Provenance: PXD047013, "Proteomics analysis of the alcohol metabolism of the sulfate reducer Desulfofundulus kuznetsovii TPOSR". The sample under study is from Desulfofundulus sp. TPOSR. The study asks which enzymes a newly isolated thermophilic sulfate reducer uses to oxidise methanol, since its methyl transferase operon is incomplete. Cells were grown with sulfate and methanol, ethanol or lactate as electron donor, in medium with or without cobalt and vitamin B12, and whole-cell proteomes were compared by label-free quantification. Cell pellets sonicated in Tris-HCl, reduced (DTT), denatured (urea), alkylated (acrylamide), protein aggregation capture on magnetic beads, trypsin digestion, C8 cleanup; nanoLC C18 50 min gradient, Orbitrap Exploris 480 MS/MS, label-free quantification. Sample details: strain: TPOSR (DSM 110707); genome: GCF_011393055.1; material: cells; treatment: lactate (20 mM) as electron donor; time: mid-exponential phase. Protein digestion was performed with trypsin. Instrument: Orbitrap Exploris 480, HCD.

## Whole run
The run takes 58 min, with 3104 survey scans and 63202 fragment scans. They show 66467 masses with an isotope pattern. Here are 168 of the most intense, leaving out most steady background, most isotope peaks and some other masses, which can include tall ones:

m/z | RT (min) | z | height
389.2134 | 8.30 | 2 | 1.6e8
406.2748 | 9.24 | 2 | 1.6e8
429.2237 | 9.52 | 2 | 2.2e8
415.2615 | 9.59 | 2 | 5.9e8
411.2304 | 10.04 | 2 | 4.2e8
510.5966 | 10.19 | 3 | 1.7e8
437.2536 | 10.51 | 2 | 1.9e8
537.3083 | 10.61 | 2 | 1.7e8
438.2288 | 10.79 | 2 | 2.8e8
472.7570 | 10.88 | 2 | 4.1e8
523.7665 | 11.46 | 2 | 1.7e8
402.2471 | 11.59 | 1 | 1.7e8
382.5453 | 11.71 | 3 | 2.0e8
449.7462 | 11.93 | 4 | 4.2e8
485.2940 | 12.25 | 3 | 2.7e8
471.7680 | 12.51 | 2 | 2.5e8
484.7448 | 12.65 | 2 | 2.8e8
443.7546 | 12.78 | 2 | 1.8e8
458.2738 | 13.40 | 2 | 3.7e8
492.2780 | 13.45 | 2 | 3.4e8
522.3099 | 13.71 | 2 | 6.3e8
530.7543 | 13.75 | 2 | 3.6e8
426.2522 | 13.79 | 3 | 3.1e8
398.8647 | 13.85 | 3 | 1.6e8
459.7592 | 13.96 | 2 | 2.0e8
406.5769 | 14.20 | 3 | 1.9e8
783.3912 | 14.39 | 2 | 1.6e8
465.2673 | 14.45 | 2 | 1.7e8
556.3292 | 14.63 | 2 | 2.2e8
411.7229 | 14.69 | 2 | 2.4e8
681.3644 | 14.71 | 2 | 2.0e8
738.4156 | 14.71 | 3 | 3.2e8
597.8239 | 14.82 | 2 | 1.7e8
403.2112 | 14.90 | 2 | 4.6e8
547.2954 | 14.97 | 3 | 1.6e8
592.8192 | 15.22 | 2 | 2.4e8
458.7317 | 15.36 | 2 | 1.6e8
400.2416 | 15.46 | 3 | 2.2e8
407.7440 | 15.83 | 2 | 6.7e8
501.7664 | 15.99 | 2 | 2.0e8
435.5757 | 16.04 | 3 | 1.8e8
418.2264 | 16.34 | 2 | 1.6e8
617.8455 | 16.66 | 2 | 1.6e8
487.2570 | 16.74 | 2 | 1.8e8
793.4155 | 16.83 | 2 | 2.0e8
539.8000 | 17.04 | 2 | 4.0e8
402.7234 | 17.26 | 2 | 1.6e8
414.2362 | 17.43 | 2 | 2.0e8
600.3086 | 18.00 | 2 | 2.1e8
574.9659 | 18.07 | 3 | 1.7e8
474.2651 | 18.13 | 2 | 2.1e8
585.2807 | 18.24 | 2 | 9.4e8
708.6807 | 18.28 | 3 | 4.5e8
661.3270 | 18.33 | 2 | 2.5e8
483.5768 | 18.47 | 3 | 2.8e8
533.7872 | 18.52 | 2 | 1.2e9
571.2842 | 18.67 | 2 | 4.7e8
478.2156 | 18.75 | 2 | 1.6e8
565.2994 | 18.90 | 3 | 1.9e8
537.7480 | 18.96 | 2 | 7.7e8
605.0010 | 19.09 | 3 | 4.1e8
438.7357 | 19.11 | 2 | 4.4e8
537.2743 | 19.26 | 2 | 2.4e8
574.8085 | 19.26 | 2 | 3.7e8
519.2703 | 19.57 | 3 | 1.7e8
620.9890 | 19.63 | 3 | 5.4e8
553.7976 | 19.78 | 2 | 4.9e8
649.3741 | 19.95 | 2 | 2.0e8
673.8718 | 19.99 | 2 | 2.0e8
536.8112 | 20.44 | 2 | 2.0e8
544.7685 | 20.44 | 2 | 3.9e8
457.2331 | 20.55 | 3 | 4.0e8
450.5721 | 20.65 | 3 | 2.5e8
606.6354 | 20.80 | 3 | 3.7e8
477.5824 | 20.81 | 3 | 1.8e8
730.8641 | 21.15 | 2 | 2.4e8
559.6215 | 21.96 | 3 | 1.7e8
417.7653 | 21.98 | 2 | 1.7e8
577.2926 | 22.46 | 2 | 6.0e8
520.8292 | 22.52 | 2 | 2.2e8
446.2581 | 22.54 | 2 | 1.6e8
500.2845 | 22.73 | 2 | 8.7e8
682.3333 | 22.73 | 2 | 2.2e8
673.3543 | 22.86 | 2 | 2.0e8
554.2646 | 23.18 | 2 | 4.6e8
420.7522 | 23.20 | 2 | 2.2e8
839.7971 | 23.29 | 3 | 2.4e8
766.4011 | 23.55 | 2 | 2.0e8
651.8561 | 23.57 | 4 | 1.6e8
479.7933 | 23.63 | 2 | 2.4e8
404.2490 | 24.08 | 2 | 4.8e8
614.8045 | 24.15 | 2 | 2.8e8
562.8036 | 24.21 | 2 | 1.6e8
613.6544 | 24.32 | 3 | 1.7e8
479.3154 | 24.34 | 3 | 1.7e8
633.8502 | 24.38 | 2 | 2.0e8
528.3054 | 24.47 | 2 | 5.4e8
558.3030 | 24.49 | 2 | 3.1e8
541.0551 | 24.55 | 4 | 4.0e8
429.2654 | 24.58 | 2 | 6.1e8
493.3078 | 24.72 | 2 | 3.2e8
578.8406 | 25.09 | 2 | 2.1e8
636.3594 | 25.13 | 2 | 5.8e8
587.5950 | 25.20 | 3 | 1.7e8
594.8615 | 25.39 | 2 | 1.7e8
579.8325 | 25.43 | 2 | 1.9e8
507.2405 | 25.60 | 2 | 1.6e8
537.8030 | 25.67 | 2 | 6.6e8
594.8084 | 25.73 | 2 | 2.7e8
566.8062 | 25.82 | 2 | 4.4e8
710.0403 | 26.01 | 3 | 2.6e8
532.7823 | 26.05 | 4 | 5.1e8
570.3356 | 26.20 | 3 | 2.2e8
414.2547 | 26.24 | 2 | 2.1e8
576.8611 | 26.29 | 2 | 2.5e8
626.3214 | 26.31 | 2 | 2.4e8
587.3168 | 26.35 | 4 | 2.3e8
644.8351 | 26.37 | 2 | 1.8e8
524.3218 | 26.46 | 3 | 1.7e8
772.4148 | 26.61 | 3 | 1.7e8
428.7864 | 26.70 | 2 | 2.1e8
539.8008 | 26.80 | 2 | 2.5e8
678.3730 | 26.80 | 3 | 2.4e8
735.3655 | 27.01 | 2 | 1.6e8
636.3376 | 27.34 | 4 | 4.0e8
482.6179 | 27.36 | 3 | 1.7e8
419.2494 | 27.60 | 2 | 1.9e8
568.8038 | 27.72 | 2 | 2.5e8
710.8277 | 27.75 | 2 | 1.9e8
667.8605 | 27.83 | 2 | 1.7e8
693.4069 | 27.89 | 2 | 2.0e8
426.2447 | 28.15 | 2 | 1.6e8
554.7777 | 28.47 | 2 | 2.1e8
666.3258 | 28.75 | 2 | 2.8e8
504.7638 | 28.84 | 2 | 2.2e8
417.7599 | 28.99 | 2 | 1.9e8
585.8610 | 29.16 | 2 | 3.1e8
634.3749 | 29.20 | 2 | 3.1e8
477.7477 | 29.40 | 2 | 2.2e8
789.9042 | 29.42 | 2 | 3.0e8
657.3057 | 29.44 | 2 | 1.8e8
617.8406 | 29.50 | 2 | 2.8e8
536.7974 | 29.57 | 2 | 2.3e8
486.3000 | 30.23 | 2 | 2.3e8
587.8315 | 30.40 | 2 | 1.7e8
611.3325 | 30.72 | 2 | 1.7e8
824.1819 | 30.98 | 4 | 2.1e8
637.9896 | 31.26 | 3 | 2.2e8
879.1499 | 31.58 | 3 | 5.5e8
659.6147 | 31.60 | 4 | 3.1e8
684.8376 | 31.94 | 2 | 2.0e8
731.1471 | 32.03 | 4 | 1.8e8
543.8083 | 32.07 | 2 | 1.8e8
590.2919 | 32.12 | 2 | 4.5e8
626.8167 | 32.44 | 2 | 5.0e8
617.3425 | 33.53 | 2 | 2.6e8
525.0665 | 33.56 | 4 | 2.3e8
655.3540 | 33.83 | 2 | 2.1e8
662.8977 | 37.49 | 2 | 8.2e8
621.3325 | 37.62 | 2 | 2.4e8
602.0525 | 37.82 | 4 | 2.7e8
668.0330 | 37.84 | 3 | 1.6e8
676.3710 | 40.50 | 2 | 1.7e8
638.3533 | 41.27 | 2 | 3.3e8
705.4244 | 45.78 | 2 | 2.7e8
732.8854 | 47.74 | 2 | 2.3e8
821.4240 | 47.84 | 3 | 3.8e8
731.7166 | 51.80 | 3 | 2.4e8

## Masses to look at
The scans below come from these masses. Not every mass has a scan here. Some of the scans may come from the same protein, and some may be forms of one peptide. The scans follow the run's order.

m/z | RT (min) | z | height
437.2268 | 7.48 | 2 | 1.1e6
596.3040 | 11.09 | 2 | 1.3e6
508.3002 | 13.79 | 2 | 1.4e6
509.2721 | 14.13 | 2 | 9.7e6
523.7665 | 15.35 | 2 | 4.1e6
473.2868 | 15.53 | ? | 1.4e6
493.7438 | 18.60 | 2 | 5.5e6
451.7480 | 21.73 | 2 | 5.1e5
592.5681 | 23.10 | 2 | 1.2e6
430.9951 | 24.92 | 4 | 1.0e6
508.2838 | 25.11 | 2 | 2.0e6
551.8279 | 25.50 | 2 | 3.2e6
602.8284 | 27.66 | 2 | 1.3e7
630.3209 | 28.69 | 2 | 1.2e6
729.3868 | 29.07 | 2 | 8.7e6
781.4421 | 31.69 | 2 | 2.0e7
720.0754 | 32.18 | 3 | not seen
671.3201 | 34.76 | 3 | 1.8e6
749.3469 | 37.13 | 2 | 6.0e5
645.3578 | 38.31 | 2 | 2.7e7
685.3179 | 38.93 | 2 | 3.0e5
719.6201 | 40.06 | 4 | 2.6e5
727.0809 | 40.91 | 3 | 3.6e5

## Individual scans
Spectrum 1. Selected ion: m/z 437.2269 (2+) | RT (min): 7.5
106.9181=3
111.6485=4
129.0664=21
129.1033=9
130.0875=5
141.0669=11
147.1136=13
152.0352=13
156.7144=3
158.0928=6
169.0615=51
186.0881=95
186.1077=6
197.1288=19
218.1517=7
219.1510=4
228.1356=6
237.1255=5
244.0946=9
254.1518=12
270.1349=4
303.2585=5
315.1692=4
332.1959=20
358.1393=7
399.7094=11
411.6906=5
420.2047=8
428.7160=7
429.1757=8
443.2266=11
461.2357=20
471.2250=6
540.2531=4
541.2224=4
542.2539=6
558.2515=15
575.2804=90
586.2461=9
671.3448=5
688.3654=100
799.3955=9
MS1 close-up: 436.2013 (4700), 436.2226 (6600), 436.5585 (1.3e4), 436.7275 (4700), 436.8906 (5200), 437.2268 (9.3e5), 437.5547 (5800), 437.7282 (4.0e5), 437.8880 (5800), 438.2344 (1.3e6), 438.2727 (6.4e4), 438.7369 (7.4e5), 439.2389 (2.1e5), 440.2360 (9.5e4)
Matched peaks: 129.1033 [y1-H2O], 130.0875 [y1-NH3], 147.1136 [y1], 158.0928 [a2], 169.0615 [b2-NH3], 186.0881 [b2], 218.1517 [y2], 228.1356 [internal IN], 244.0946 [internal NE], 315.1692 [y3-NH3], 332.1959 [y3], 358.1393 [internal NEN], 399.7094 [y7-H2O²⁺], 428.7160 [precursor-NH3²⁺], 429.1757 [internal NENA], 443.2266 [y4-H2O], 461.2357 [y4], 471.2250 [internal INEN], 542.2539 [b5], 558.2515 [y5-NH3], 575.2804 [y5], 671.3448 [y6-NH3], 688.3654 [y6], 799.3955 [y7-NH3]
ID: GQINENAK
Reliability: 99%
Protein: Bifunctional phosphoglucose/phosphomannose isomerase (SAMN02745219_00584, A0A1M6C3N7, Desulfofundulus thermosubterraneus)

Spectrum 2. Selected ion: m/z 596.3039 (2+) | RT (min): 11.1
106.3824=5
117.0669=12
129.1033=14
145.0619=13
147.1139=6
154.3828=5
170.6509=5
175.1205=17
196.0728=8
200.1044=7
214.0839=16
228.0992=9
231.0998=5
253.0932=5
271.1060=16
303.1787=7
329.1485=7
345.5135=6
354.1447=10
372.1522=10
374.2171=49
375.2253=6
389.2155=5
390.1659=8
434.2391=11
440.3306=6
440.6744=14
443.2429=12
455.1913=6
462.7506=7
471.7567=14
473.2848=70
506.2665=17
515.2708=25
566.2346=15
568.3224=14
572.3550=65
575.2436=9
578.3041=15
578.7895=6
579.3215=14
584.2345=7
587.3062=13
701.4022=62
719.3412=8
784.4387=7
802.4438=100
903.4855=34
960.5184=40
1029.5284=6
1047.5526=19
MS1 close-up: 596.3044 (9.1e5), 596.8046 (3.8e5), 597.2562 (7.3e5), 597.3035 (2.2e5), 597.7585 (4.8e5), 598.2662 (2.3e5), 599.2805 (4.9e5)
Matched peaks: 117.0669 [a2], 145.0619 [b2], 175.1205 [y1], 200.1044 [internal AQ], 214.0839 [b3-H2O], 231.0998 [internal TE], 271.1060 [b4-H2O], 303.1787 [y2], 372.1522 [b5-H2O], 374.2171 [y3], 390.1659 [b5], 443.2429 [y8-H2O²⁺], 471.7567 [y9-H2O²⁺], 473.2848 [y4], 515.2708 [y10-H2O²⁺], 572.3550 [y5], 587.3062 [precursor-H2O²⁺], 701.4022 [y6], 784.4387 [y7-H2O], 802.4438 [y7], 903.4855 [y8], 960.5184 [y9], 1029.5284 [y10-H2O], 1047.5526 [y10]
ID: GSSGTTEVVAQR
Reliability: 99%
Protein: Bifunctional phosphoglucose/phosphomannose isomerase (SAMN02745219_00584, A0A1M6C3N7, Desulfofundulus thermosubterraneus)

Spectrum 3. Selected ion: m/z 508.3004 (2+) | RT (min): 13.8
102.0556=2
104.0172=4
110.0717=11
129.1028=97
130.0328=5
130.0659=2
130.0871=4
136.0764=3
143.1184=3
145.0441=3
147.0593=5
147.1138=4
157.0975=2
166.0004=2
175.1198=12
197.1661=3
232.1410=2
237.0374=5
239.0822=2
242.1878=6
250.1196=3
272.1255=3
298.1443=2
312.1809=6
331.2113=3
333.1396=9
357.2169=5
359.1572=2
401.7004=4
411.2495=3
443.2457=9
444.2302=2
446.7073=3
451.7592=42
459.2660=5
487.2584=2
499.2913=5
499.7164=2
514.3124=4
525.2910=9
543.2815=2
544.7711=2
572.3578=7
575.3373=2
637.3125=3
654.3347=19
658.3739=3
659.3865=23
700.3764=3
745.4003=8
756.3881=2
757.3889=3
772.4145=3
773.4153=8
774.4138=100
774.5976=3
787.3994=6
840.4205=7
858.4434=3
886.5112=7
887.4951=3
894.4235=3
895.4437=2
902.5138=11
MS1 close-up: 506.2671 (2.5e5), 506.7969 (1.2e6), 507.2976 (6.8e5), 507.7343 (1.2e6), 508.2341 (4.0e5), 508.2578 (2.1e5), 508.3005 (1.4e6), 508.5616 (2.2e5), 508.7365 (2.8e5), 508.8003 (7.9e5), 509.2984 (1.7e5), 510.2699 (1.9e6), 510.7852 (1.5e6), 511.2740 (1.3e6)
Matched peaks: 129.1028 [internal VG-CO], 157.0975 [internal VG], 175.1198 [y1], 232.1410 [y2], 242.1878 [b2], 331.2113 [y3], 357.2169 [b3], 443.2457 [y8-NH3²⁺], 451.7592 [y8²⁺], 459.2660 [y4], 499.2913 [precursor-H2O²⁺], 572.3578 [y5], 659.3865 [y6], 757.3889 [y7-NH3], 774.4138 [y7], 902.5138 [y8]
ID: IKDSLQVGR
Reliability: 99%
Protein: Selenium metabolism protein YedF (SAMN02745219_00059, A0A1M6A913, Desulfofundulus thermosubterraneus)

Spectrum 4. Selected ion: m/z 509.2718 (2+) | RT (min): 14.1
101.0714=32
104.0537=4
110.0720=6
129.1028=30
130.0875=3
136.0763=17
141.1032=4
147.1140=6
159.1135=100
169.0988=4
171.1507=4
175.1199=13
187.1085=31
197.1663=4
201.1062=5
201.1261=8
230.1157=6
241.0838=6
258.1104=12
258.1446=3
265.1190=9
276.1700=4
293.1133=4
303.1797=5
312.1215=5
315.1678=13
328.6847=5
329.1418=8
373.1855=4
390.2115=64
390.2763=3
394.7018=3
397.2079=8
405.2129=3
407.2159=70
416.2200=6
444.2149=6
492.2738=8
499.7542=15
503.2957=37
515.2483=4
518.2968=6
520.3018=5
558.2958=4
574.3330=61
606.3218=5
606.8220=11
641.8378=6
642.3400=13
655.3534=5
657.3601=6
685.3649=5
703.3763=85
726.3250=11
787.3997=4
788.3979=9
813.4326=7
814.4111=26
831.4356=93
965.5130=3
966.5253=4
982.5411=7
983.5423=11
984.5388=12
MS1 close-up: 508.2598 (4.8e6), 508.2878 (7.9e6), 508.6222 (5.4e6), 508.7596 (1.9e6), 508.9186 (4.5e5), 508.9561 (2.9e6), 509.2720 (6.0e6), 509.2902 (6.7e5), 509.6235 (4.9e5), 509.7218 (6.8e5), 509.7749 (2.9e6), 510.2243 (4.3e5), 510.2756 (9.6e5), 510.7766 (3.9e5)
Matched peaks: 101.0714 [immonium Q], 159.1135 [a2], 169.0988 [b2-H2O], 175.1199 [y1], 187.1085 [b2], 201.1261 [internal IS], 230.1157 [internal QE-CO], 258.1104 [internal QE], 303.1797 [y2], 315.1678 [b3], 373.1855 [y3-NH3], 390.2115 [y3], 407.2159 [y7-H2O²⁺], 416.2200 [y7²⁺], 444.2149 [b4], 503.2957 [y4], 515.2483 [b5], 574.3330 [y5], 685.3649 [y6-H2O], 703.3763 [y6], 813.4326 [y7-H2O], 814.4111 [y7-NH3], 831.4356 [y7]
ID: SVQEAISQR
Reliability: 99%
Protein: N-methylhydantoinase A/oxoprolinase/acetone carboxylase, beta subunit (SAMN02745219_00450, A0A1M6BMS4, Desulfofundulus thermosubterraneus)

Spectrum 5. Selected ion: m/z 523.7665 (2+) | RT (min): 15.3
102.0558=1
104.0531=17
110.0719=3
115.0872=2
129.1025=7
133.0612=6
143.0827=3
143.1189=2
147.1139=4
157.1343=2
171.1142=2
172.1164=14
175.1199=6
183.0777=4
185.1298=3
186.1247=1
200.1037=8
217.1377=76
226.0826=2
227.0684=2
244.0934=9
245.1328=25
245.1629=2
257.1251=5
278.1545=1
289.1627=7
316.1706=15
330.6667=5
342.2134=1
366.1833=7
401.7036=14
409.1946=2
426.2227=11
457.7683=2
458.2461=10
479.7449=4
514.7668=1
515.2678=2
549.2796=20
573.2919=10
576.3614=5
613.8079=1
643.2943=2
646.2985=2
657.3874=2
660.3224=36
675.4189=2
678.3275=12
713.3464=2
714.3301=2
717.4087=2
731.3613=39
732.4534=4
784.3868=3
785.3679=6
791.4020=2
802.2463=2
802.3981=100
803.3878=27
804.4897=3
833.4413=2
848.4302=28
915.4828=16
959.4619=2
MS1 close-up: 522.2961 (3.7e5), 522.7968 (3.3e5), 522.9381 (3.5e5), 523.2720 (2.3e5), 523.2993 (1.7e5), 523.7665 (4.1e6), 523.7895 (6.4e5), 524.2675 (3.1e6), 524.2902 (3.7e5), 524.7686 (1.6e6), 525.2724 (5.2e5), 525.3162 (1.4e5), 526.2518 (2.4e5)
Matched peaks: 104.0531 [immonium M], 110.0719 [immonium H], 115.0872 [internal AA-CO], 143.0827 [internal AA], 157.1343 [internal LA-CO], 175.1199 [y1], 185.1298 [internal LA], 217.1377 [a2], 245.1328 [b2], 289.1627 [y2], 316.1706 [b3], 330.6667 [y5²⁺], 366.1833 [y6²⁺], 401.7036 [y7²⁺], 409.1946 [y3-NH3], 426.2227 [y3], 458.2461 [y8²⁺], 573.2919 [y4], 643.2943 [y5-NH3], 660.3224 [y5], 713.3464 [y6-H2O], 714.3301 [y6-NH3], 731.3613 [y6], 784.3868 [y7-H2O], 785.3679 [y7-NH3], 802.3981 [y7], 915.4828 [y8]
ID: MLAASFHNR
Reliability: 99%
Protein: Bifunctional phosphoglucose/phosphomannose isomerase (SAMN02745219_00584, A0A1M6C3N7, Desulfofundulus thermosubterraneus)

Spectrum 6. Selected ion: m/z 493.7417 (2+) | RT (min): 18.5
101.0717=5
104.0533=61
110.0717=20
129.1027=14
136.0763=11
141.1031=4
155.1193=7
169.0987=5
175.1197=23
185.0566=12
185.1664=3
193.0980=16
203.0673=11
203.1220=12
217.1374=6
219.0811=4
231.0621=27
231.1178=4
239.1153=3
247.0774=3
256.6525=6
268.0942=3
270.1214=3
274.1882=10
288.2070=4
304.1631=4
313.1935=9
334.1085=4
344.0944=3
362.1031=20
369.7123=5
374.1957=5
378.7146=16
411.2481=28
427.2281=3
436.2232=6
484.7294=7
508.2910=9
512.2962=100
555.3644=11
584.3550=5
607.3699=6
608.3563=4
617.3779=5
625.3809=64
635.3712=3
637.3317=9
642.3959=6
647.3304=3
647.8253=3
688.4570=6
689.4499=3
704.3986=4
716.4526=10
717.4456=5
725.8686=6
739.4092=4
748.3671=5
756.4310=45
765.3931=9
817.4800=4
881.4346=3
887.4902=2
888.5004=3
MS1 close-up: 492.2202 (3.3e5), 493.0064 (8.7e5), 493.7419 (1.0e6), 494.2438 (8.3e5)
Matched peaks: 104.0533 [immonium M], 110.0717 [immonium H], 175.1197 [y1], 203.0673 [a2], 219.0811 [internal DM-CO], 231.0621 [b2], 239.1153 [internal TH], 247.0774 [internal DM], 256.6525 [y4²⁺], 274.1882 [y2], 313.1935 [y5²⁺], 334.1085 [a3], 344.0944 [b3-H2O], 362.1031 [b3], 369.7123 [y6-H2O²⁺], 378.7146 [y6²⁺], 411.2481 [y3], 512.2962 [y4], 607.3699 [y5-H2O], 608.3563 [y5-NH3], 625.3809 [y5]
ID: DDMLTHVR
Reliability: 99%
Protein: N-methylhydantoinase A/oxoprolinase/acetone carboxylase, beta subunit (SAMN02745219_00450, A0A1M6BMS4, Desulfofundulus thermosubterraneus)

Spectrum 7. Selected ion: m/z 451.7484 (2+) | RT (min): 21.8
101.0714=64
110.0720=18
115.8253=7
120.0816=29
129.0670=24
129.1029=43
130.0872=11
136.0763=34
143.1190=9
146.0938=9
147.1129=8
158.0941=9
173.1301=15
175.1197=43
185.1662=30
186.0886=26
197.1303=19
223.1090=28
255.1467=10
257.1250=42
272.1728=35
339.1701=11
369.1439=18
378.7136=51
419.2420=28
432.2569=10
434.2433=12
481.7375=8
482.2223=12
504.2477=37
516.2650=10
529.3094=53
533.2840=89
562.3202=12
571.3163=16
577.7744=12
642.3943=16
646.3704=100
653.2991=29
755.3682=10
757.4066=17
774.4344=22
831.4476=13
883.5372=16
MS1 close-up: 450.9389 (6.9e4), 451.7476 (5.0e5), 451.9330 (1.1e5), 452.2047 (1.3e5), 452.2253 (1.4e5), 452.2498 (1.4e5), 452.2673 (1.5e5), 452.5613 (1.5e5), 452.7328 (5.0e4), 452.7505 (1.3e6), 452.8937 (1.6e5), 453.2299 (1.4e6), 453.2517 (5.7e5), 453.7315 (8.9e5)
Matched peaks: 101.0714 [a2], 120.0816 [immonium F], 129.0670 [b2], 158.0941 [y1-NH3], 175.1197 [y1], 186.0886 [internal GQ], 255.1467 [y2-NH3], 257.1250 [b3], 272.1728 [y2], 419.2420 [y3], 516.2650 [y4-NH3], 533.2840 [y4], 646.3704 [y5], 757.4066 [y6-NH3], 774.4344 [y6], 831.4476 [y7]
ID: AGQLNFPR
Reliability: 99%
Protein: N-methylhydantoinase A/oxoprolinase/acetone carboxylase, beta subunit (SAMN02745219_00450, A0A1M6BMS4, Desulfofundulus thermosubterraneus)

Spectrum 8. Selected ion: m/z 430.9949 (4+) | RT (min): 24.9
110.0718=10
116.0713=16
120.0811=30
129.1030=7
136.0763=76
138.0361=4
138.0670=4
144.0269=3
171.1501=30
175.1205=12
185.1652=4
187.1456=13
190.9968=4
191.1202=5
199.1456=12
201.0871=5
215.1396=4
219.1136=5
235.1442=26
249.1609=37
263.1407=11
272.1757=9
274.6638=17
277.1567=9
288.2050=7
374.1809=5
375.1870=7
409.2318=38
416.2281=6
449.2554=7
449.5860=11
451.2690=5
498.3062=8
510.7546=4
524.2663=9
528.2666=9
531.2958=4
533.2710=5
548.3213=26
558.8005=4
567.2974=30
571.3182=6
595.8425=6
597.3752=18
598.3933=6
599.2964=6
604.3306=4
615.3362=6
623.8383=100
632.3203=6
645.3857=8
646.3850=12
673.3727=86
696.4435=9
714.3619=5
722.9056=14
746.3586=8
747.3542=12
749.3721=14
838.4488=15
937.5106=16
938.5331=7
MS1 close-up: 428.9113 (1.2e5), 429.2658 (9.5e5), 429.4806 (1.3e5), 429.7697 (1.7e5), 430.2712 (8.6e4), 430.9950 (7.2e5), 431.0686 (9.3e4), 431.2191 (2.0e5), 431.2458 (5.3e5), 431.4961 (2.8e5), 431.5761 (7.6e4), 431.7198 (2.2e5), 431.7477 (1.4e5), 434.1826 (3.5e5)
Matched peaks: 110.0718 [immonium H], 136.0763 [immonium Y], 171.1501 [internal VV-CO], 175.1205 [y1], 199.1456 [internal VV], 235.1442 [internal YV-CO], 249.1609 [a2], 263.1407 [internal YV], 272.1757 [y2], 277.1567 [b2], 375.1870 [y6²⁺], 409.2318 [y3], 416.2281 [y10³⁺], 449.2554 [y11³⁺], 449.5860 [y11³⁺+i], 498.3062 [internal ILRD], 510.7546 [y8²⁺], 524.2663 [y4], 567.2974 [y9²⁺], 623.8383 [y10²⁺], 673.3727 [y11²⁺], 722.9056 [y12²⁺], 749.3721 [y6]
ID: LYVVILRDPQDHPR
Reliability: 99%
Protein: Bifunctional phosphoglucose/phosphomannose isomerase (SAMN02745219_00584, A0A1M6C3N7, Desulfofundulus thermosubterraneus)

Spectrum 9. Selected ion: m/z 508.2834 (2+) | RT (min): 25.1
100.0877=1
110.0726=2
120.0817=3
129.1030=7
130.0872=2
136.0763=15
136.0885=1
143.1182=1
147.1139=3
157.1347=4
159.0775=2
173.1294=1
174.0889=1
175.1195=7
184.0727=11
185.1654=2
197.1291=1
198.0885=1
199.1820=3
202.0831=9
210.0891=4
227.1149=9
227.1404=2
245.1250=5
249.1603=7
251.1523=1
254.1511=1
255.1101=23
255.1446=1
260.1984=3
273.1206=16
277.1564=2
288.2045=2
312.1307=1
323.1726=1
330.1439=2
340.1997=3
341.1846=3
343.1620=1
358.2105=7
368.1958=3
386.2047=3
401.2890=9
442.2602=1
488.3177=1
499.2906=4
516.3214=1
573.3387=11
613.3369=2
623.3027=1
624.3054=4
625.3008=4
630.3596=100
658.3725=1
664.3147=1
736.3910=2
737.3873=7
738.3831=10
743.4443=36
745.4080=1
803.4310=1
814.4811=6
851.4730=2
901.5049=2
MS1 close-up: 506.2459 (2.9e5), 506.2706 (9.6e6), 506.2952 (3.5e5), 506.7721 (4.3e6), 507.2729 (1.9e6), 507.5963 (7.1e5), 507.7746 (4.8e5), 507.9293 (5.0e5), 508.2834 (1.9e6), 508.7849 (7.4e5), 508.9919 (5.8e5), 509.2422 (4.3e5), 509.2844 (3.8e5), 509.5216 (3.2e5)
Matched peaks: 159.0775 [internal SA], 174.0889 [a3], 175.1195 [y1], 184.0727 [b3-H2O], 202.0831 [b3], 245.1250 [a4], 255.1101 [b4-H2O], 273.1206 [b4], 288.2045 [y2], 343.1620 [internal IGGD], 358.2105 [a5], 368.1958 [b5-H2O], 386.2047 [b5], 401.2890 [y3], 442.2602 [y9-H2O²⁺], 499.2906 [y4-NH3], 516.3214 [y4], 573.3387 [y5], 613.3369 [y6-NH3], 630.3596 [y6], 743.4443 [y7], 814.4811 [y8]
ID: GGSAIGGDLLR
Reliability: 99%
Protein: Bifunctional phosphoglucose/phosphomannose isomerase (SAMN02745219_00584, A0A1M6C3N7, Desulfofundulus thermosubterraneus)

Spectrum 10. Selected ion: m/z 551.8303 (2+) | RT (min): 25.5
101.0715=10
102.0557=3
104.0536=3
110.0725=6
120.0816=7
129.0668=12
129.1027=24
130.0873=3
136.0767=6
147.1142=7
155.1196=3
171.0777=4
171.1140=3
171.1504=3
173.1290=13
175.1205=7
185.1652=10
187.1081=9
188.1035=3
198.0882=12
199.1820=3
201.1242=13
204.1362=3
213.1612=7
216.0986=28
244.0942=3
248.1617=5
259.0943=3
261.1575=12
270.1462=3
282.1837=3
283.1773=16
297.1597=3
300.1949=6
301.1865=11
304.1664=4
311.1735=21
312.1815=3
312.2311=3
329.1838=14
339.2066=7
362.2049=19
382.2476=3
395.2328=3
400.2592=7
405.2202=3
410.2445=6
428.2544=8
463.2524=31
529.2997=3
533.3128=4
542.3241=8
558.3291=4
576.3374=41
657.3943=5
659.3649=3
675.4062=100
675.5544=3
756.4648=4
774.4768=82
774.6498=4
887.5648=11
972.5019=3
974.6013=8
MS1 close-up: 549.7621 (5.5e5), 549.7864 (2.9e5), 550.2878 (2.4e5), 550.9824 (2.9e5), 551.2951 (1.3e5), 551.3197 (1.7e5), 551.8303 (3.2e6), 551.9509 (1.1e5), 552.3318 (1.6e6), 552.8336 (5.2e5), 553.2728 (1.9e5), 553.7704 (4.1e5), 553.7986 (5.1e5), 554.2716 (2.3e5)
Matched peaks: 101.0715 [a2], 129.0668 [b2], 129.1027 [y1-H2O], 130.0873 [y1-NH3], 147.1142 [y1], 173.1290 [internal SL-CO], 185.1652 [internal LV-CO], 187.1081 [y2-NH3], 188.1035 [a3], 198.0882 [b3-H2O], 201.1242 [internal SL], 204.1362 [y2], 213.1612 [internal LV], 216.0986 [b3], 261.1575 [y3], 282.1837 [internal SLV-H2O], 300.1949 [internal SLV], 301.1865 [a4], 311.1735 [b4-H2O], 312.2311 [internal LVV], 329.1838 [b4], 362.2049 [y4], 400.2592 [a5], 410.2445 [b5-H2O], 428.2544 [b5], 463.2524 [y5], 558.3291 [y6-H2O], 576.3374 [y6], 657.3943 [y7-H2O], 675.4062 [y7], 756.4648 [y8-H2O], 774.4768 [y8], 887.5648 [y9], 974.6013 [y10]
ID: GASLVVLTTGGK
Reliability: 99%
Protein: Bifunctional phosphoglucose/phosphomannose isomerase (SAMN02745219_00584, A0A1M6C3N7, Desulfofundulus thermosubterraneus)

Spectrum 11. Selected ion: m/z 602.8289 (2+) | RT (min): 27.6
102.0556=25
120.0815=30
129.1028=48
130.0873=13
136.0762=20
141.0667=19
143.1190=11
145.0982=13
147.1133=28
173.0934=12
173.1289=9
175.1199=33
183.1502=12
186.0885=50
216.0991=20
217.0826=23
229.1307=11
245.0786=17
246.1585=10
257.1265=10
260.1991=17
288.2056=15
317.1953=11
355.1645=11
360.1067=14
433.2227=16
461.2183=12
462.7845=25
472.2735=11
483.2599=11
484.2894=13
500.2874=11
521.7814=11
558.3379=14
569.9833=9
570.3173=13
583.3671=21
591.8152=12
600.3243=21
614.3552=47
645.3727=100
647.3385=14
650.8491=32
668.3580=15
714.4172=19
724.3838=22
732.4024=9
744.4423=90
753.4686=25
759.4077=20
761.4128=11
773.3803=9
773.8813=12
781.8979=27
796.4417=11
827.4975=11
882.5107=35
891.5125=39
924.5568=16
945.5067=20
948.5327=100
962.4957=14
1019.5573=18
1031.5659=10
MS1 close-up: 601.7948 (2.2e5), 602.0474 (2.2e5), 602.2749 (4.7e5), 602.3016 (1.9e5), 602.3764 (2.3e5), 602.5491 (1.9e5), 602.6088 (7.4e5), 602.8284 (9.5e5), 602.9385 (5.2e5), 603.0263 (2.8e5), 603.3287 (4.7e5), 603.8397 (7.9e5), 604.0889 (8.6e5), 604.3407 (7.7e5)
Matched peaks: 120.0815 [immonium F], 175.1199 [y1], 186.0885 [b3], 229.1307 [y2-NH3], 246.1585 [y2], 257.1265 [b4], 317.1953 [y3], 433.2227 [a6], 461.2183 [b6], 558.3379 [y5], 645.3727 [y6], 744.4423 [y7], 891.5125 [y8], 948.5327 [y9]
ID: GGAAGFVSQIAAR
Reliability: 99%
Protein: N-methylhydantoinase A/oxoprolinase/acetone carboxylase, beta subunit (SAMN02745219_00450, A0A1M6BMS4, Desulfofundulus thermosubterraneus)

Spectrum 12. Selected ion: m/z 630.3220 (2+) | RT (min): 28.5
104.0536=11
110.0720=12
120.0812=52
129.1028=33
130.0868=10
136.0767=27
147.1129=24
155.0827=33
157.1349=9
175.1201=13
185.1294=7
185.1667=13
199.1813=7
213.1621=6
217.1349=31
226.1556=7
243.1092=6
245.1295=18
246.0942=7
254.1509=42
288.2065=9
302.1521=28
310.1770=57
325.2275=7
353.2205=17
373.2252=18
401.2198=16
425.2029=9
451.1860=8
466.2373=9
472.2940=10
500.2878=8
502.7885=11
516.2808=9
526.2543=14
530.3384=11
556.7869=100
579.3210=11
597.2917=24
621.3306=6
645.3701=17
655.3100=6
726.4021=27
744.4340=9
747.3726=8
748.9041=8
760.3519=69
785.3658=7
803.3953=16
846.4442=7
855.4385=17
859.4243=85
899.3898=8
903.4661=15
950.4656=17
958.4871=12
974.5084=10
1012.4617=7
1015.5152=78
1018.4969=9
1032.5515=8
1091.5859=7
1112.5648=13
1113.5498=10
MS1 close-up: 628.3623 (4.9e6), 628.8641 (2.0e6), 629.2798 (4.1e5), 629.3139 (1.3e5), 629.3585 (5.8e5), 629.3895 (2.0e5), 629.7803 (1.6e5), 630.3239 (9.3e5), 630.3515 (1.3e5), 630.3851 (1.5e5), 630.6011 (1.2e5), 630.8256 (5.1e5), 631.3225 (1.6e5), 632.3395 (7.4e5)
Matched peaks: 120.0812 [immonium F], 129.1028 [y1-H2O], 130.0868 [y1-NH3], 136.0767 [immonium Y], 147.1129 [y1], 155.0827 [internal PG], 217.1349 [a2], 245.1295 [b2], 254.1509 [internal PGV], 302.1521 [b3], 310.1770 [y2], 353.2205 [internal PGVV], 373.2252 [a4], 401.2198 [b4], 425.2029 [y3], 451.1860 [internal YATD], 472.2940 [a5], 500.2878 [b5], 516.2808 [internal PGVVY], 526.2543 [y4], 556.7869 [y10²⁺], 597.2917 [y5], 760.3519 [y6], 859.4243 [y7], 950.4656 [b9], 958.4871 [y8], 1015.5152 [y9], 1112.5648 [y10]
ID: FPGVVYATDYK
Reliability: 99%
Protein: a variant or close relative of FAD-dependent oxidoreductase (GFC01_14055, A0A6N7ITI2, Desulfofundulus thermobenzoicus)

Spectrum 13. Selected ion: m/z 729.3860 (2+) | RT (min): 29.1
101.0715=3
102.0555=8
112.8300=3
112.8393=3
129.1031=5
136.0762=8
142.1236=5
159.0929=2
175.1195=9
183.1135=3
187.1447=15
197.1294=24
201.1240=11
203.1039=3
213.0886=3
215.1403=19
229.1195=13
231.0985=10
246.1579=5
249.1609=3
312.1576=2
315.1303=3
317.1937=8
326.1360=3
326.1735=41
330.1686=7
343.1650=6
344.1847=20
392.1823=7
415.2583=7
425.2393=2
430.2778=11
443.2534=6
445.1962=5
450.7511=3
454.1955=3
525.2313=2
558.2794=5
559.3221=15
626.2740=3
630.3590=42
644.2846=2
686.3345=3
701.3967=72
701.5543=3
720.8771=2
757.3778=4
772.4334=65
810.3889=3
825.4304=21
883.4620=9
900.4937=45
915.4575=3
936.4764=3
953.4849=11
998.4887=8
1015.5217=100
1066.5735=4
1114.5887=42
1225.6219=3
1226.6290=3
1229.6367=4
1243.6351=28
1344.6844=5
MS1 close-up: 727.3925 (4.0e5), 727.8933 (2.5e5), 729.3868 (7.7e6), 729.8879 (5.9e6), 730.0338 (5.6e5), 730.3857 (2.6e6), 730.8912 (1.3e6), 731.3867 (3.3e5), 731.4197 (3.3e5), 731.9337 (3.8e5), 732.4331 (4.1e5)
Matched peaks: 101.0715 [immonium Q], 102.0555 [immonium E], 175.1195 [y1], 187.1447 [a2], 197.1294 [b2-H2O], 201.1240 [internal EV-CO], 203.1039 [internal TE-CO], 213.0886 [internal TE-H2O], 215.1403 [b2], 229.1195 [internal EV], 231.0985 [internal TE], 246.1579 [y2], 312.1576 [internal TEV-H2O], 315.1303 [internal DQA], 317.1937 [y3], 326.1735 [b3-H2O], 330.1686 [internal TEV], 343.1650 [internal VDQ], 344.1847 [b3], 415.2583 [a4], 425.2393 [b4-H2O], 430.2778 [y4], 443.2534 [b4], 445.1962 [internal TEVD], 450.7511 [y9²⁺], 558.2794 [b5], 559.3221 [y5], 630.3590 [y6], 686.3345 [b6], 701.3967 [y7], 720.8771 [precursor-NH3²⁺], 757.3778 [b7], 772.4334 [y8], 883.4620 [y9-NH3], 900.4937 [y9], 998.4887 [y10-NH3], 1015.5217 [y10], 1114.5887 [y11], 1225.6219 [y12-H2O], 1226.6290 [y12-H2O+i], 1243.6351 [y12], 1344.6844 [y13]
ID: LTEVDQAAAELAAR
Reliability: 99%
Protein: N-methylhydantoinase A/oxoprolinase/acetone carboxylase, beta subunit (SAMN02745219_00450, A0A1M6BMS4, Desulfofundulus thermosubterraneus)

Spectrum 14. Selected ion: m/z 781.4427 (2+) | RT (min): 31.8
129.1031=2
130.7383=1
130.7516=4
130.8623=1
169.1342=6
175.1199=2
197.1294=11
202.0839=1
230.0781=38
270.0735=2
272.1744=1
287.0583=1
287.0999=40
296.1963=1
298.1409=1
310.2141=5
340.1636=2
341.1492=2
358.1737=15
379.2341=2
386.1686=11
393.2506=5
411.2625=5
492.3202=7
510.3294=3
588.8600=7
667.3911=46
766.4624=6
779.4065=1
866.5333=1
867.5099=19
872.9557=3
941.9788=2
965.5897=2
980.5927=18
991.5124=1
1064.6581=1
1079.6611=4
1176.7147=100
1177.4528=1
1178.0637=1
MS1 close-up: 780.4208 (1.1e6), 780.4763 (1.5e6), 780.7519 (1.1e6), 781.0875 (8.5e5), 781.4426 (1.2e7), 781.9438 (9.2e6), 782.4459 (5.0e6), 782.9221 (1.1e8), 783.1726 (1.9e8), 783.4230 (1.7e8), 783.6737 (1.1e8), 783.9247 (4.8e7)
Matched peaks: 169.1342 [internal VP-CO], 175.1199 [y1], 197.1294 [internal VP], 202.0839 [a2], 230.0781 [b2], 270.0735 [b3-NH3], 272.1744 [y2], 287.0999 [b3], 296.1963 [internal VPV], 310.2141 [internal PVI], 358.1737 [a4], 386.1686 [b4], 411.2625 [internal PVIT], 510.3294 [internal PVITV], 588.8600 [y12²⁺], 667.3911 [y7], 766.4624 [y8], 867.5099 [y9], 980.5927 [y10], 1079.6611 [y11], 1176.7147 [y12]
ID: NDGVPVITVPGGIAPR
Reliability: 99%
Protein: Bifunctional phosphoglucose/phosphomannose isomerase (SAMN02745219_00584, A0A1M6C3N7, Desulfofundulus thermosubterraneus)

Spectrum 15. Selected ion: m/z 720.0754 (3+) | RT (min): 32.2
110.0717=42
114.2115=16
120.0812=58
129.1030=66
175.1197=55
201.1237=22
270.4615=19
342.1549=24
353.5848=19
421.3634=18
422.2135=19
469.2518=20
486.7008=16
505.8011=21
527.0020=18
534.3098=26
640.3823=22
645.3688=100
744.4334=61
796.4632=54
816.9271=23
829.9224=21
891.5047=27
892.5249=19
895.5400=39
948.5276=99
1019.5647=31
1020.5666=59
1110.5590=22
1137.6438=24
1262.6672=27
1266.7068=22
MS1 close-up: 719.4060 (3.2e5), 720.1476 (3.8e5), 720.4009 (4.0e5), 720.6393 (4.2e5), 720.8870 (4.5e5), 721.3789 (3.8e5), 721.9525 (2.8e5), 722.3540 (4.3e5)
Matched peaks: 120.0812 [immonium F], 175.1197 [y1], 201.1237 [internal TV], 640.3823 [b6], 645.3688 [y6], 744.4334 [y7], 796.4632 [b8], 891.5047 [y8], 895.5400 [b9], 948.5276 [y9], 1019.5647 [y10], 1020.5666 [y22-NH3²⁺], 1137.6438 [b13]
ID: VRPSTVVGVGGGAAGFVSQIAAR picked at isotope +2
Reliability: 90%
Protein: N-methylhydantoinase A/oxoprolinase/acetone carboxylase, beta subunit (SAMN02745219_00450, A0A1M6BMS4, Desulfofundulus thermosubterraneus)

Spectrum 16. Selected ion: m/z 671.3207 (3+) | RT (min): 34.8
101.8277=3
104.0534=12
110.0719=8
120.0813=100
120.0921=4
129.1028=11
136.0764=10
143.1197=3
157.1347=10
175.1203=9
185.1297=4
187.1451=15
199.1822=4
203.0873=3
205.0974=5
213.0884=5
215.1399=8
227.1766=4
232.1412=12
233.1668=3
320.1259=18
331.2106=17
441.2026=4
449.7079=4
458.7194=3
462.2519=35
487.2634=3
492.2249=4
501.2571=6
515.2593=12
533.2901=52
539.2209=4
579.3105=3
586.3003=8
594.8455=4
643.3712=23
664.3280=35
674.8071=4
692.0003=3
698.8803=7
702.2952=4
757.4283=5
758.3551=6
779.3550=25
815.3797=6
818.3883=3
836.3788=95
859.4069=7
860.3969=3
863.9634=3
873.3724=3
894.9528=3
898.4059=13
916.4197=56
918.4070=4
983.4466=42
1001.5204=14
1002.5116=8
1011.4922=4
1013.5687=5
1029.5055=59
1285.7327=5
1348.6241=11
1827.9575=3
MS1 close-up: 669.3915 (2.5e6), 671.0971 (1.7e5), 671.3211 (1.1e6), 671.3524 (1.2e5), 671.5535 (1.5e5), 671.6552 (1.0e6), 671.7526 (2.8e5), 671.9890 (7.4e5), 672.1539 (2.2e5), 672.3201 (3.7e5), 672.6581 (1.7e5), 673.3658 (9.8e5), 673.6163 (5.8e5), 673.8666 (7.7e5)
Matched peaks: 104.0534 [immonium M], 110.0719 [immonium H], 120.0813 [immonium F], 136.0764 [immonium Y], 175.1203 [y1], 187.1451 [a2], 203.0873 [internal MA], 205.0974 [internal FG], 215.1399 [b2], 232.1412 [y2], 320.1259 [internal FGD], 331.2106 [y3], 449.7079 [b9-H2O²⁺], 458.7194 [b9²⁺], 462.2519 [y4], 492.2249 [y9²⁺], 515.2593 [b4], 533.2901 [y5], 586.3003 [b5], 664.3280 [y6], 674.8071 [b13²⁺], 758.3551 [b7], 779.3550 [y7], 836.3788 [y8], 859.4069 [b8], 898.4059 [b9-H2O], 916.4197 [b9], 983.4466 [y9], 1011.4922 [b10-H2O], 1029.5055 [b10], 1348.6241 [b13]
ID: TIYHAGDTGLFGDMAMVGR
Reliability: 99%
Protein: UPF0173 metal-dependent hydrolase SAMN02745219_00930 (SAMN02745219_00930, A0A1M6DIU6, Desulfofundulus thermosubterraneus)

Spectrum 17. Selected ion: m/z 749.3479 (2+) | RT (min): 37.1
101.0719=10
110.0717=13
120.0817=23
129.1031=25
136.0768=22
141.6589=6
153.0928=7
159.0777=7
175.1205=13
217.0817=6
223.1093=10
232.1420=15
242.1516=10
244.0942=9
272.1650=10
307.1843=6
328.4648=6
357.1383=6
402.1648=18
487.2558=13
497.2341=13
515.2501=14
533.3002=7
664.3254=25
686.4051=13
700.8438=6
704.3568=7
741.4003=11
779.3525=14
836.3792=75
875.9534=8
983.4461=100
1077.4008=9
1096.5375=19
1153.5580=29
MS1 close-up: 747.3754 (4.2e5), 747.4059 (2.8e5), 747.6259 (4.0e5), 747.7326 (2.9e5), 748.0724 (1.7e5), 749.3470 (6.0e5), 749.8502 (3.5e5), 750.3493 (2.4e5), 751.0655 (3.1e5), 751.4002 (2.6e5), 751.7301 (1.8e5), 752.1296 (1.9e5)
Relative to scan 16, the neutral mass is about 514.26 Da lighter. Shared peaks include scan 16's y1, y2, y6, y7, y8 and y9. Shifted by that mass: that scan's b7 to 244.0942 (b3 here), b9 to 402.1648 (b5 here), b10 to 515.2501 (b6 here).
Matched peaks: 101.0719 [a2], 120.0817 [immonium F], 159.0777 [internal TG], 175.1205 [y1], 217.0817 [internal DT], 232.1420 [y2], 244.0942 [b3], 402.1648 [b5], 487.2558 [a6], 497.2341 [b6-H2O], 515.2501 [b6], 664.3254 [y6], 779.3525 [y7], 836.3792 [y8], 983.4461 [y9], 1096.5375 [y10], 1153.5580 [y11]
ID: AGDTGLFGDMAMVGR
Reliability: 99%
Protein: UPF0173 metal-dependent hydrolase SAMN02745219_00930 (SAMN02745219_00930, A0A1M6DIU6, Desulfofundulus thermosubterraneus)

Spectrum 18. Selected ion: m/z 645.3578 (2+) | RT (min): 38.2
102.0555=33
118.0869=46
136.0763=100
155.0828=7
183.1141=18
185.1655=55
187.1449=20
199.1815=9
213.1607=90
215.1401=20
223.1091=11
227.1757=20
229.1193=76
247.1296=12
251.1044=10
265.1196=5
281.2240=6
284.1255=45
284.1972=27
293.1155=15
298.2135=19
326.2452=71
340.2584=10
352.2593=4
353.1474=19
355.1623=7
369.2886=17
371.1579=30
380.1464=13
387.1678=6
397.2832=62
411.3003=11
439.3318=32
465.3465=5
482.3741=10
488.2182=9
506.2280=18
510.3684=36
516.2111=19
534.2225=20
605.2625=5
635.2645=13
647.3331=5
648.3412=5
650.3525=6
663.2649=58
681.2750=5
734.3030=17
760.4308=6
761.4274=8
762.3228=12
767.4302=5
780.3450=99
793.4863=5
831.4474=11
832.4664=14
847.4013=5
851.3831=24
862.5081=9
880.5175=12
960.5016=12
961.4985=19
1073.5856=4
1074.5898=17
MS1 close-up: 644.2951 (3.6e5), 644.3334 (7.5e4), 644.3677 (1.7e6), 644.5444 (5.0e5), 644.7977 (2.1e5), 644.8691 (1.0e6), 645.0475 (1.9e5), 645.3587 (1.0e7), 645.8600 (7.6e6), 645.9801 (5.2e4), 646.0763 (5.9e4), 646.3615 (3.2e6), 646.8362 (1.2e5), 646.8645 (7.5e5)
Matched peaks: 102.0555 [immonium E], 118.0869 [y1], 136.0763 [immonium Y], 155.0828 [internal PG], 185.1655 [a2], 199.1815 [internal II-CO], 213.1607 [b2], 223.1091 [internal SY-CO], 227.1757 [internal II], 229.1193 [y2-H2O], 247.1296 [y2], 251.1044 [internal SY], 265.1196 [internal YE-CO], 284.1255 [internal PGE], 293.1155 [internal YE], 298.2135 [internal ILA], 326.2452 [b3], 340.2584 [internal IIL], 355.1623 [internal APGE], 371.1579 [internal PGES], 380.1464 [internal ESY], 411.3003 [internal IILA], 439.3318 [b4], 482.3741 [a5], 510.3684 [b5], 534.2225 [internal PGESY], 663.2649 [internal PGESYE], 780.3450 [y7], 793.4863 [b8], 851.3831 [y8], 862.5081 [b9-H2O], 880.5175 [b9]
ID: VIILAPGESYEV
Reliability: 99%
Protein: UPF0173 metal-dependent hydrolase SAMN02745219_00930 (SAMN02745219_00930, A0A1M6DIU6, Desulfofundulus thermosubterraneus)

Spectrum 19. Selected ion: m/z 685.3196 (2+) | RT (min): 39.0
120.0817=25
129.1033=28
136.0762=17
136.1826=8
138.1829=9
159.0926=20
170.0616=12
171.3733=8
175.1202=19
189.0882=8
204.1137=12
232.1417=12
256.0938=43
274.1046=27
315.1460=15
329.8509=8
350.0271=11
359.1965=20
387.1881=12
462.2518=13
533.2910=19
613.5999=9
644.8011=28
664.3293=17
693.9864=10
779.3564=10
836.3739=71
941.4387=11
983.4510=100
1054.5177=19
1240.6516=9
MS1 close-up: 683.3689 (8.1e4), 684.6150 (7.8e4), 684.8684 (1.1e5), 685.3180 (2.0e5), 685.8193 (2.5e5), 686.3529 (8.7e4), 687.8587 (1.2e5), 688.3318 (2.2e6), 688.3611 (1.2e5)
Relative to scan 17, this peptide measures about 128.06 Da lighter. The peaks in common include that scan's y1, y2, y6, y7, y8 and y9. Moved by the same mass: that scan's b5 to 274.1046 (b3 here), b6 to 387.1881 (b4 here).
Matched peaks: 120.0817 [immonium F], 175.1202 [y1], 189.0882 [a2], 232.1417 [y2], 256.0938 [b3-H2O], 274.1046 [b3], 359.1965 [a4], 387.1881 [b4], 462.2518 [y4], 533.2910 [y5], 664.3293 [y6], 779.3564 [y7], 836.3739 [y8], 983.4510 [y9]
ID: DTGLFGDMAMVGR
Reliability: 99%
Protein: UPF0173 metal-dependent hydrolase SAMN02745219_00930 (SAMN02745219_00930, A0A1M6DIU6, Desulfofundulus thermosubterraneus)

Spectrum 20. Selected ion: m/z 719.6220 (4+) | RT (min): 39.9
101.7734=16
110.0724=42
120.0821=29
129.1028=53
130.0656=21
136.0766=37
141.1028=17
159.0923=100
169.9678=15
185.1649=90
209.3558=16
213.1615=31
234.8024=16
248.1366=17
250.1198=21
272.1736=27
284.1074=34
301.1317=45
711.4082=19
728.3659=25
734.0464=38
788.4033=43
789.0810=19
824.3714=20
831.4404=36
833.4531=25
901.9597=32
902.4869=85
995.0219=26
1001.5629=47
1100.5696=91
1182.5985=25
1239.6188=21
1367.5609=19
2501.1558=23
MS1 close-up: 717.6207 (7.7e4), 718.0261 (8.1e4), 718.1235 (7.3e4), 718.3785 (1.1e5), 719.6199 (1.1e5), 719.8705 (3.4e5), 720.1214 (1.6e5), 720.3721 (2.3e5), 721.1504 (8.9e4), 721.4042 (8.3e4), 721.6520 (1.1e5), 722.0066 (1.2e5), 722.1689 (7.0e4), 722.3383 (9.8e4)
Matched peaks: 110.0724 [immonium H], 120.0821 [immonium F], 136.0766 [immonium Y], 159.0923 [immonium W], 185.1649 [a2], 213.1615 [b2], 272.1736 [y2], 301.1317 [internal WN], 734.0464 [y19³⁺], 788.4033 [y20³⁺], 902.4869 [y8], 1001.5629 [y9], 1100.5696 [y19²⁺]
ID: VLWNYPDWHVELGHQVAGQLNFPR
Reliability: 90%
Protein: N-methylhydantoinase A/oxoprolinase/acetone carboxylase, beta subunit (SAMN02745219_00450, A0A1M6BMS4, Desulfofundulus thermosubterraneus)

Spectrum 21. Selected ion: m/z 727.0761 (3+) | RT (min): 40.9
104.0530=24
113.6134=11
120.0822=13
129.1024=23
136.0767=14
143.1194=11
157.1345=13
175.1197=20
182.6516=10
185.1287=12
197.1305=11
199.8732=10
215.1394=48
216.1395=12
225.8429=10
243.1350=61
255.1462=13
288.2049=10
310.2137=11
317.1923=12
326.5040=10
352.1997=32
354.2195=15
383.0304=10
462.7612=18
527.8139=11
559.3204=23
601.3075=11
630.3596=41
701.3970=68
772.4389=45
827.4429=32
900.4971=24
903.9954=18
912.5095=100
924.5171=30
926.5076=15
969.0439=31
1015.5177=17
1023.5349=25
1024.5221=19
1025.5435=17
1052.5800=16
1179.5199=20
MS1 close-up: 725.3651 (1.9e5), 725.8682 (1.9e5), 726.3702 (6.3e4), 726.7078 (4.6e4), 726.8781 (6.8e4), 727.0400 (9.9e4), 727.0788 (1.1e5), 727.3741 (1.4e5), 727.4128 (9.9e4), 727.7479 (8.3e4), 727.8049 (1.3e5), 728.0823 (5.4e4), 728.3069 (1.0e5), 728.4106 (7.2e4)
Compared with scan 13, this peptide measures about 721.45 Da heavier. Recurring here: scan 13's y1, y3, y5, y6, y7, y8, y9 and y10.
Matched peaks: 157.1345 [internal LA-CO], 175.1197 [y1], 185.1287 [internal LA], 215.1394 [a2], 243.1350 [b2], 317.1923 [y3], 559.3204 [y5], 630.3596 [y6], 701.3970 [y7], 772.4389 [y8], 900.4971 [y9], 903.9954 [y17-NH3²⁺], 912.5095 [y17²⁺], 969.0439 [y18²⁺], 1015.5177 [y10]
ID: EIIPLRLTEVDQAAAELAAR
Reliability: 99%
Protein: N-methylhydantoinase A/oxoprolinase/acetone carboxylase, beta subunit (SAMN02745219_00450, A0A1M6BMS4, Desulfofundulus thermosubterraneus)

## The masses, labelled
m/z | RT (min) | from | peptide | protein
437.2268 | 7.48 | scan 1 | GQINENAK | Bifunctional phosphoglucose/phosphomannose isomerase (A0A1M6C3N7)
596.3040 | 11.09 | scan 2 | GSSGTTEVVAQR | Bifunctional phosphoglucose/phosphomannose isomerase (A0A1M6C3N7)
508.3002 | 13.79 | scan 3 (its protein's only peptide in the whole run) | IKDSLQVGR | Selenium metabolism protein YedF (A0A1M6A913) (rests on one peptide)
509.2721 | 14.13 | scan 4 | SVQEAISQR | N-methylhydantoinase A/oxoprolinase/acetone carboxylase, beta subunit (A0A1M6BMS4)
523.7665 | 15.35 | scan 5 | MLAASFHNR | Bifunctional phosphoglucose/phosphomannose isomerase (A0A1M6C3N7)
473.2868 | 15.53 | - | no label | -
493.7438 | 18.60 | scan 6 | DDMLTHVR | N-methylhydantoinase A/oxoprolinase/acetone carboxylase, beta subunit (A0A1M6BMS4)
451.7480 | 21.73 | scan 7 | AGQLNFPR | N-methylhydantoinase A/oxoprolinase/acetone carboxylase, beta subunit (A0A1M6BMS4)
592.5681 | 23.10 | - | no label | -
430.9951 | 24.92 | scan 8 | LYVVILRDPQDHPR | Bifunctional phosphoglucose/phosphomannose isomerase (A0A1M6C3N7)
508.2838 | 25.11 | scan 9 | GGSAIGGDLLR | Bifunctional phosphoglucose/phosphomannose isomerase (A0A1M6C3N7)
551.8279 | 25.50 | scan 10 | GASLVVLTTGGK | Bifunctional phosphoglucose/phosphomannose isomerase (A0A1M6C3N7)
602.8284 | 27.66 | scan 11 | GGAAGFVSQIAAR | N-methylhydantoinase A/oxoprolinase/acetone carboxylase, beta subunit (A0A1M6BMS4)
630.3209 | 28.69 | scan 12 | FPGVVYATDYK | a variant or close relative of FAD-dependent oxidoreductase (A0A6N7ITI2)
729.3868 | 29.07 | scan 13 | LTEVDQAAAELAAR | N-methylhydantoinase A/oxoprolinase/acetone carboxylase, beta subunit (A0A1M6BMS4)
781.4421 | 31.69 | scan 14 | NDGVPVITVPGGIAPR | Bifunctional phosphoglucose/phosphomannose isomerase (A0A1M6C3N7)
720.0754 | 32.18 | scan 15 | VRPSTVVGVGGGAAGFVSQIAAR picked at isotope +2 | N-methylhydantoinase A/oxoprolinase/acetone carboxylase, beta subunit (A0A1M6BMS4)
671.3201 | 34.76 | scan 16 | TIYHAGDTGLFGDMAMVGR | UPF0173 metal-dependent hydrolase SAMN02745219_00930 (A0A1M6DIU6)
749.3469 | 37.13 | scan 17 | AGDTGLFGDMAMVGR | UPF0173 metal-dependent hydrolase SAMN02745219_00930 (A0A1M6DIU6)
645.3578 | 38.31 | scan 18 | VIILAPGESYEV | UPF0173 metal-dependent hydrolase SAMN02745219_00930 (A0A1M6DIU6)
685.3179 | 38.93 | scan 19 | DTGLFGDMAMVGR | UPF0173 metal-dependent hydrolase SAMN02745219_00930 (A0A1M6DIU6)
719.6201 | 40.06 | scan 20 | VLWNYPDWHVELGHQVAGQLNFPR | N-methylhydantoinase A/oxoprolinase/acetone carboxylase, beta subunit (A0A1M6BMS4)
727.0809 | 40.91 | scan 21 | EIIPLRLTEVDQAAAELAAR | N-methylhydantoinase A/oxoprolinase/acetone carboxylase, beta subunit (A0A1M6BMS4)

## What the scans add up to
- Scans 1, 2, 5, 8, 9, 10 and 14: 7 peptides of Bifunctional phosphoglucose/phosphomannose isomerase (SAMN02745219_00584, A0A1M6C3N7, Desulfofundulus thermosubterraneus). These scans cover residues 56-66, 118-129, 136-151, 205-213, 219-230, 233-240 and 269-282 of its 353 residues.
- Scans 4, 6, 7, 11, 13, 15, 20 and 21: 8 peptides of N-methylhydantoinase A/oxoprolinase/acetone carboxylase, beta subunit (SAMN02745219_00450, A0A1M6BMS4, Desulfofundulus thermosubterraneus). These scans cover residues 110-129, 155-178, 199-207, 287-294 and 412-434 of its 560 residues.
- Scans 16, 17, 18 and 19: 4 peptides of UPF0173 metal-dependent hydrolase SAMN02745219_00930 (SAMN02745219_00930, A0A1M6DIU6, Desulfofundulus thermosubterraneus). These scans cover residues 134-152 and 216-227 of its 227 residues.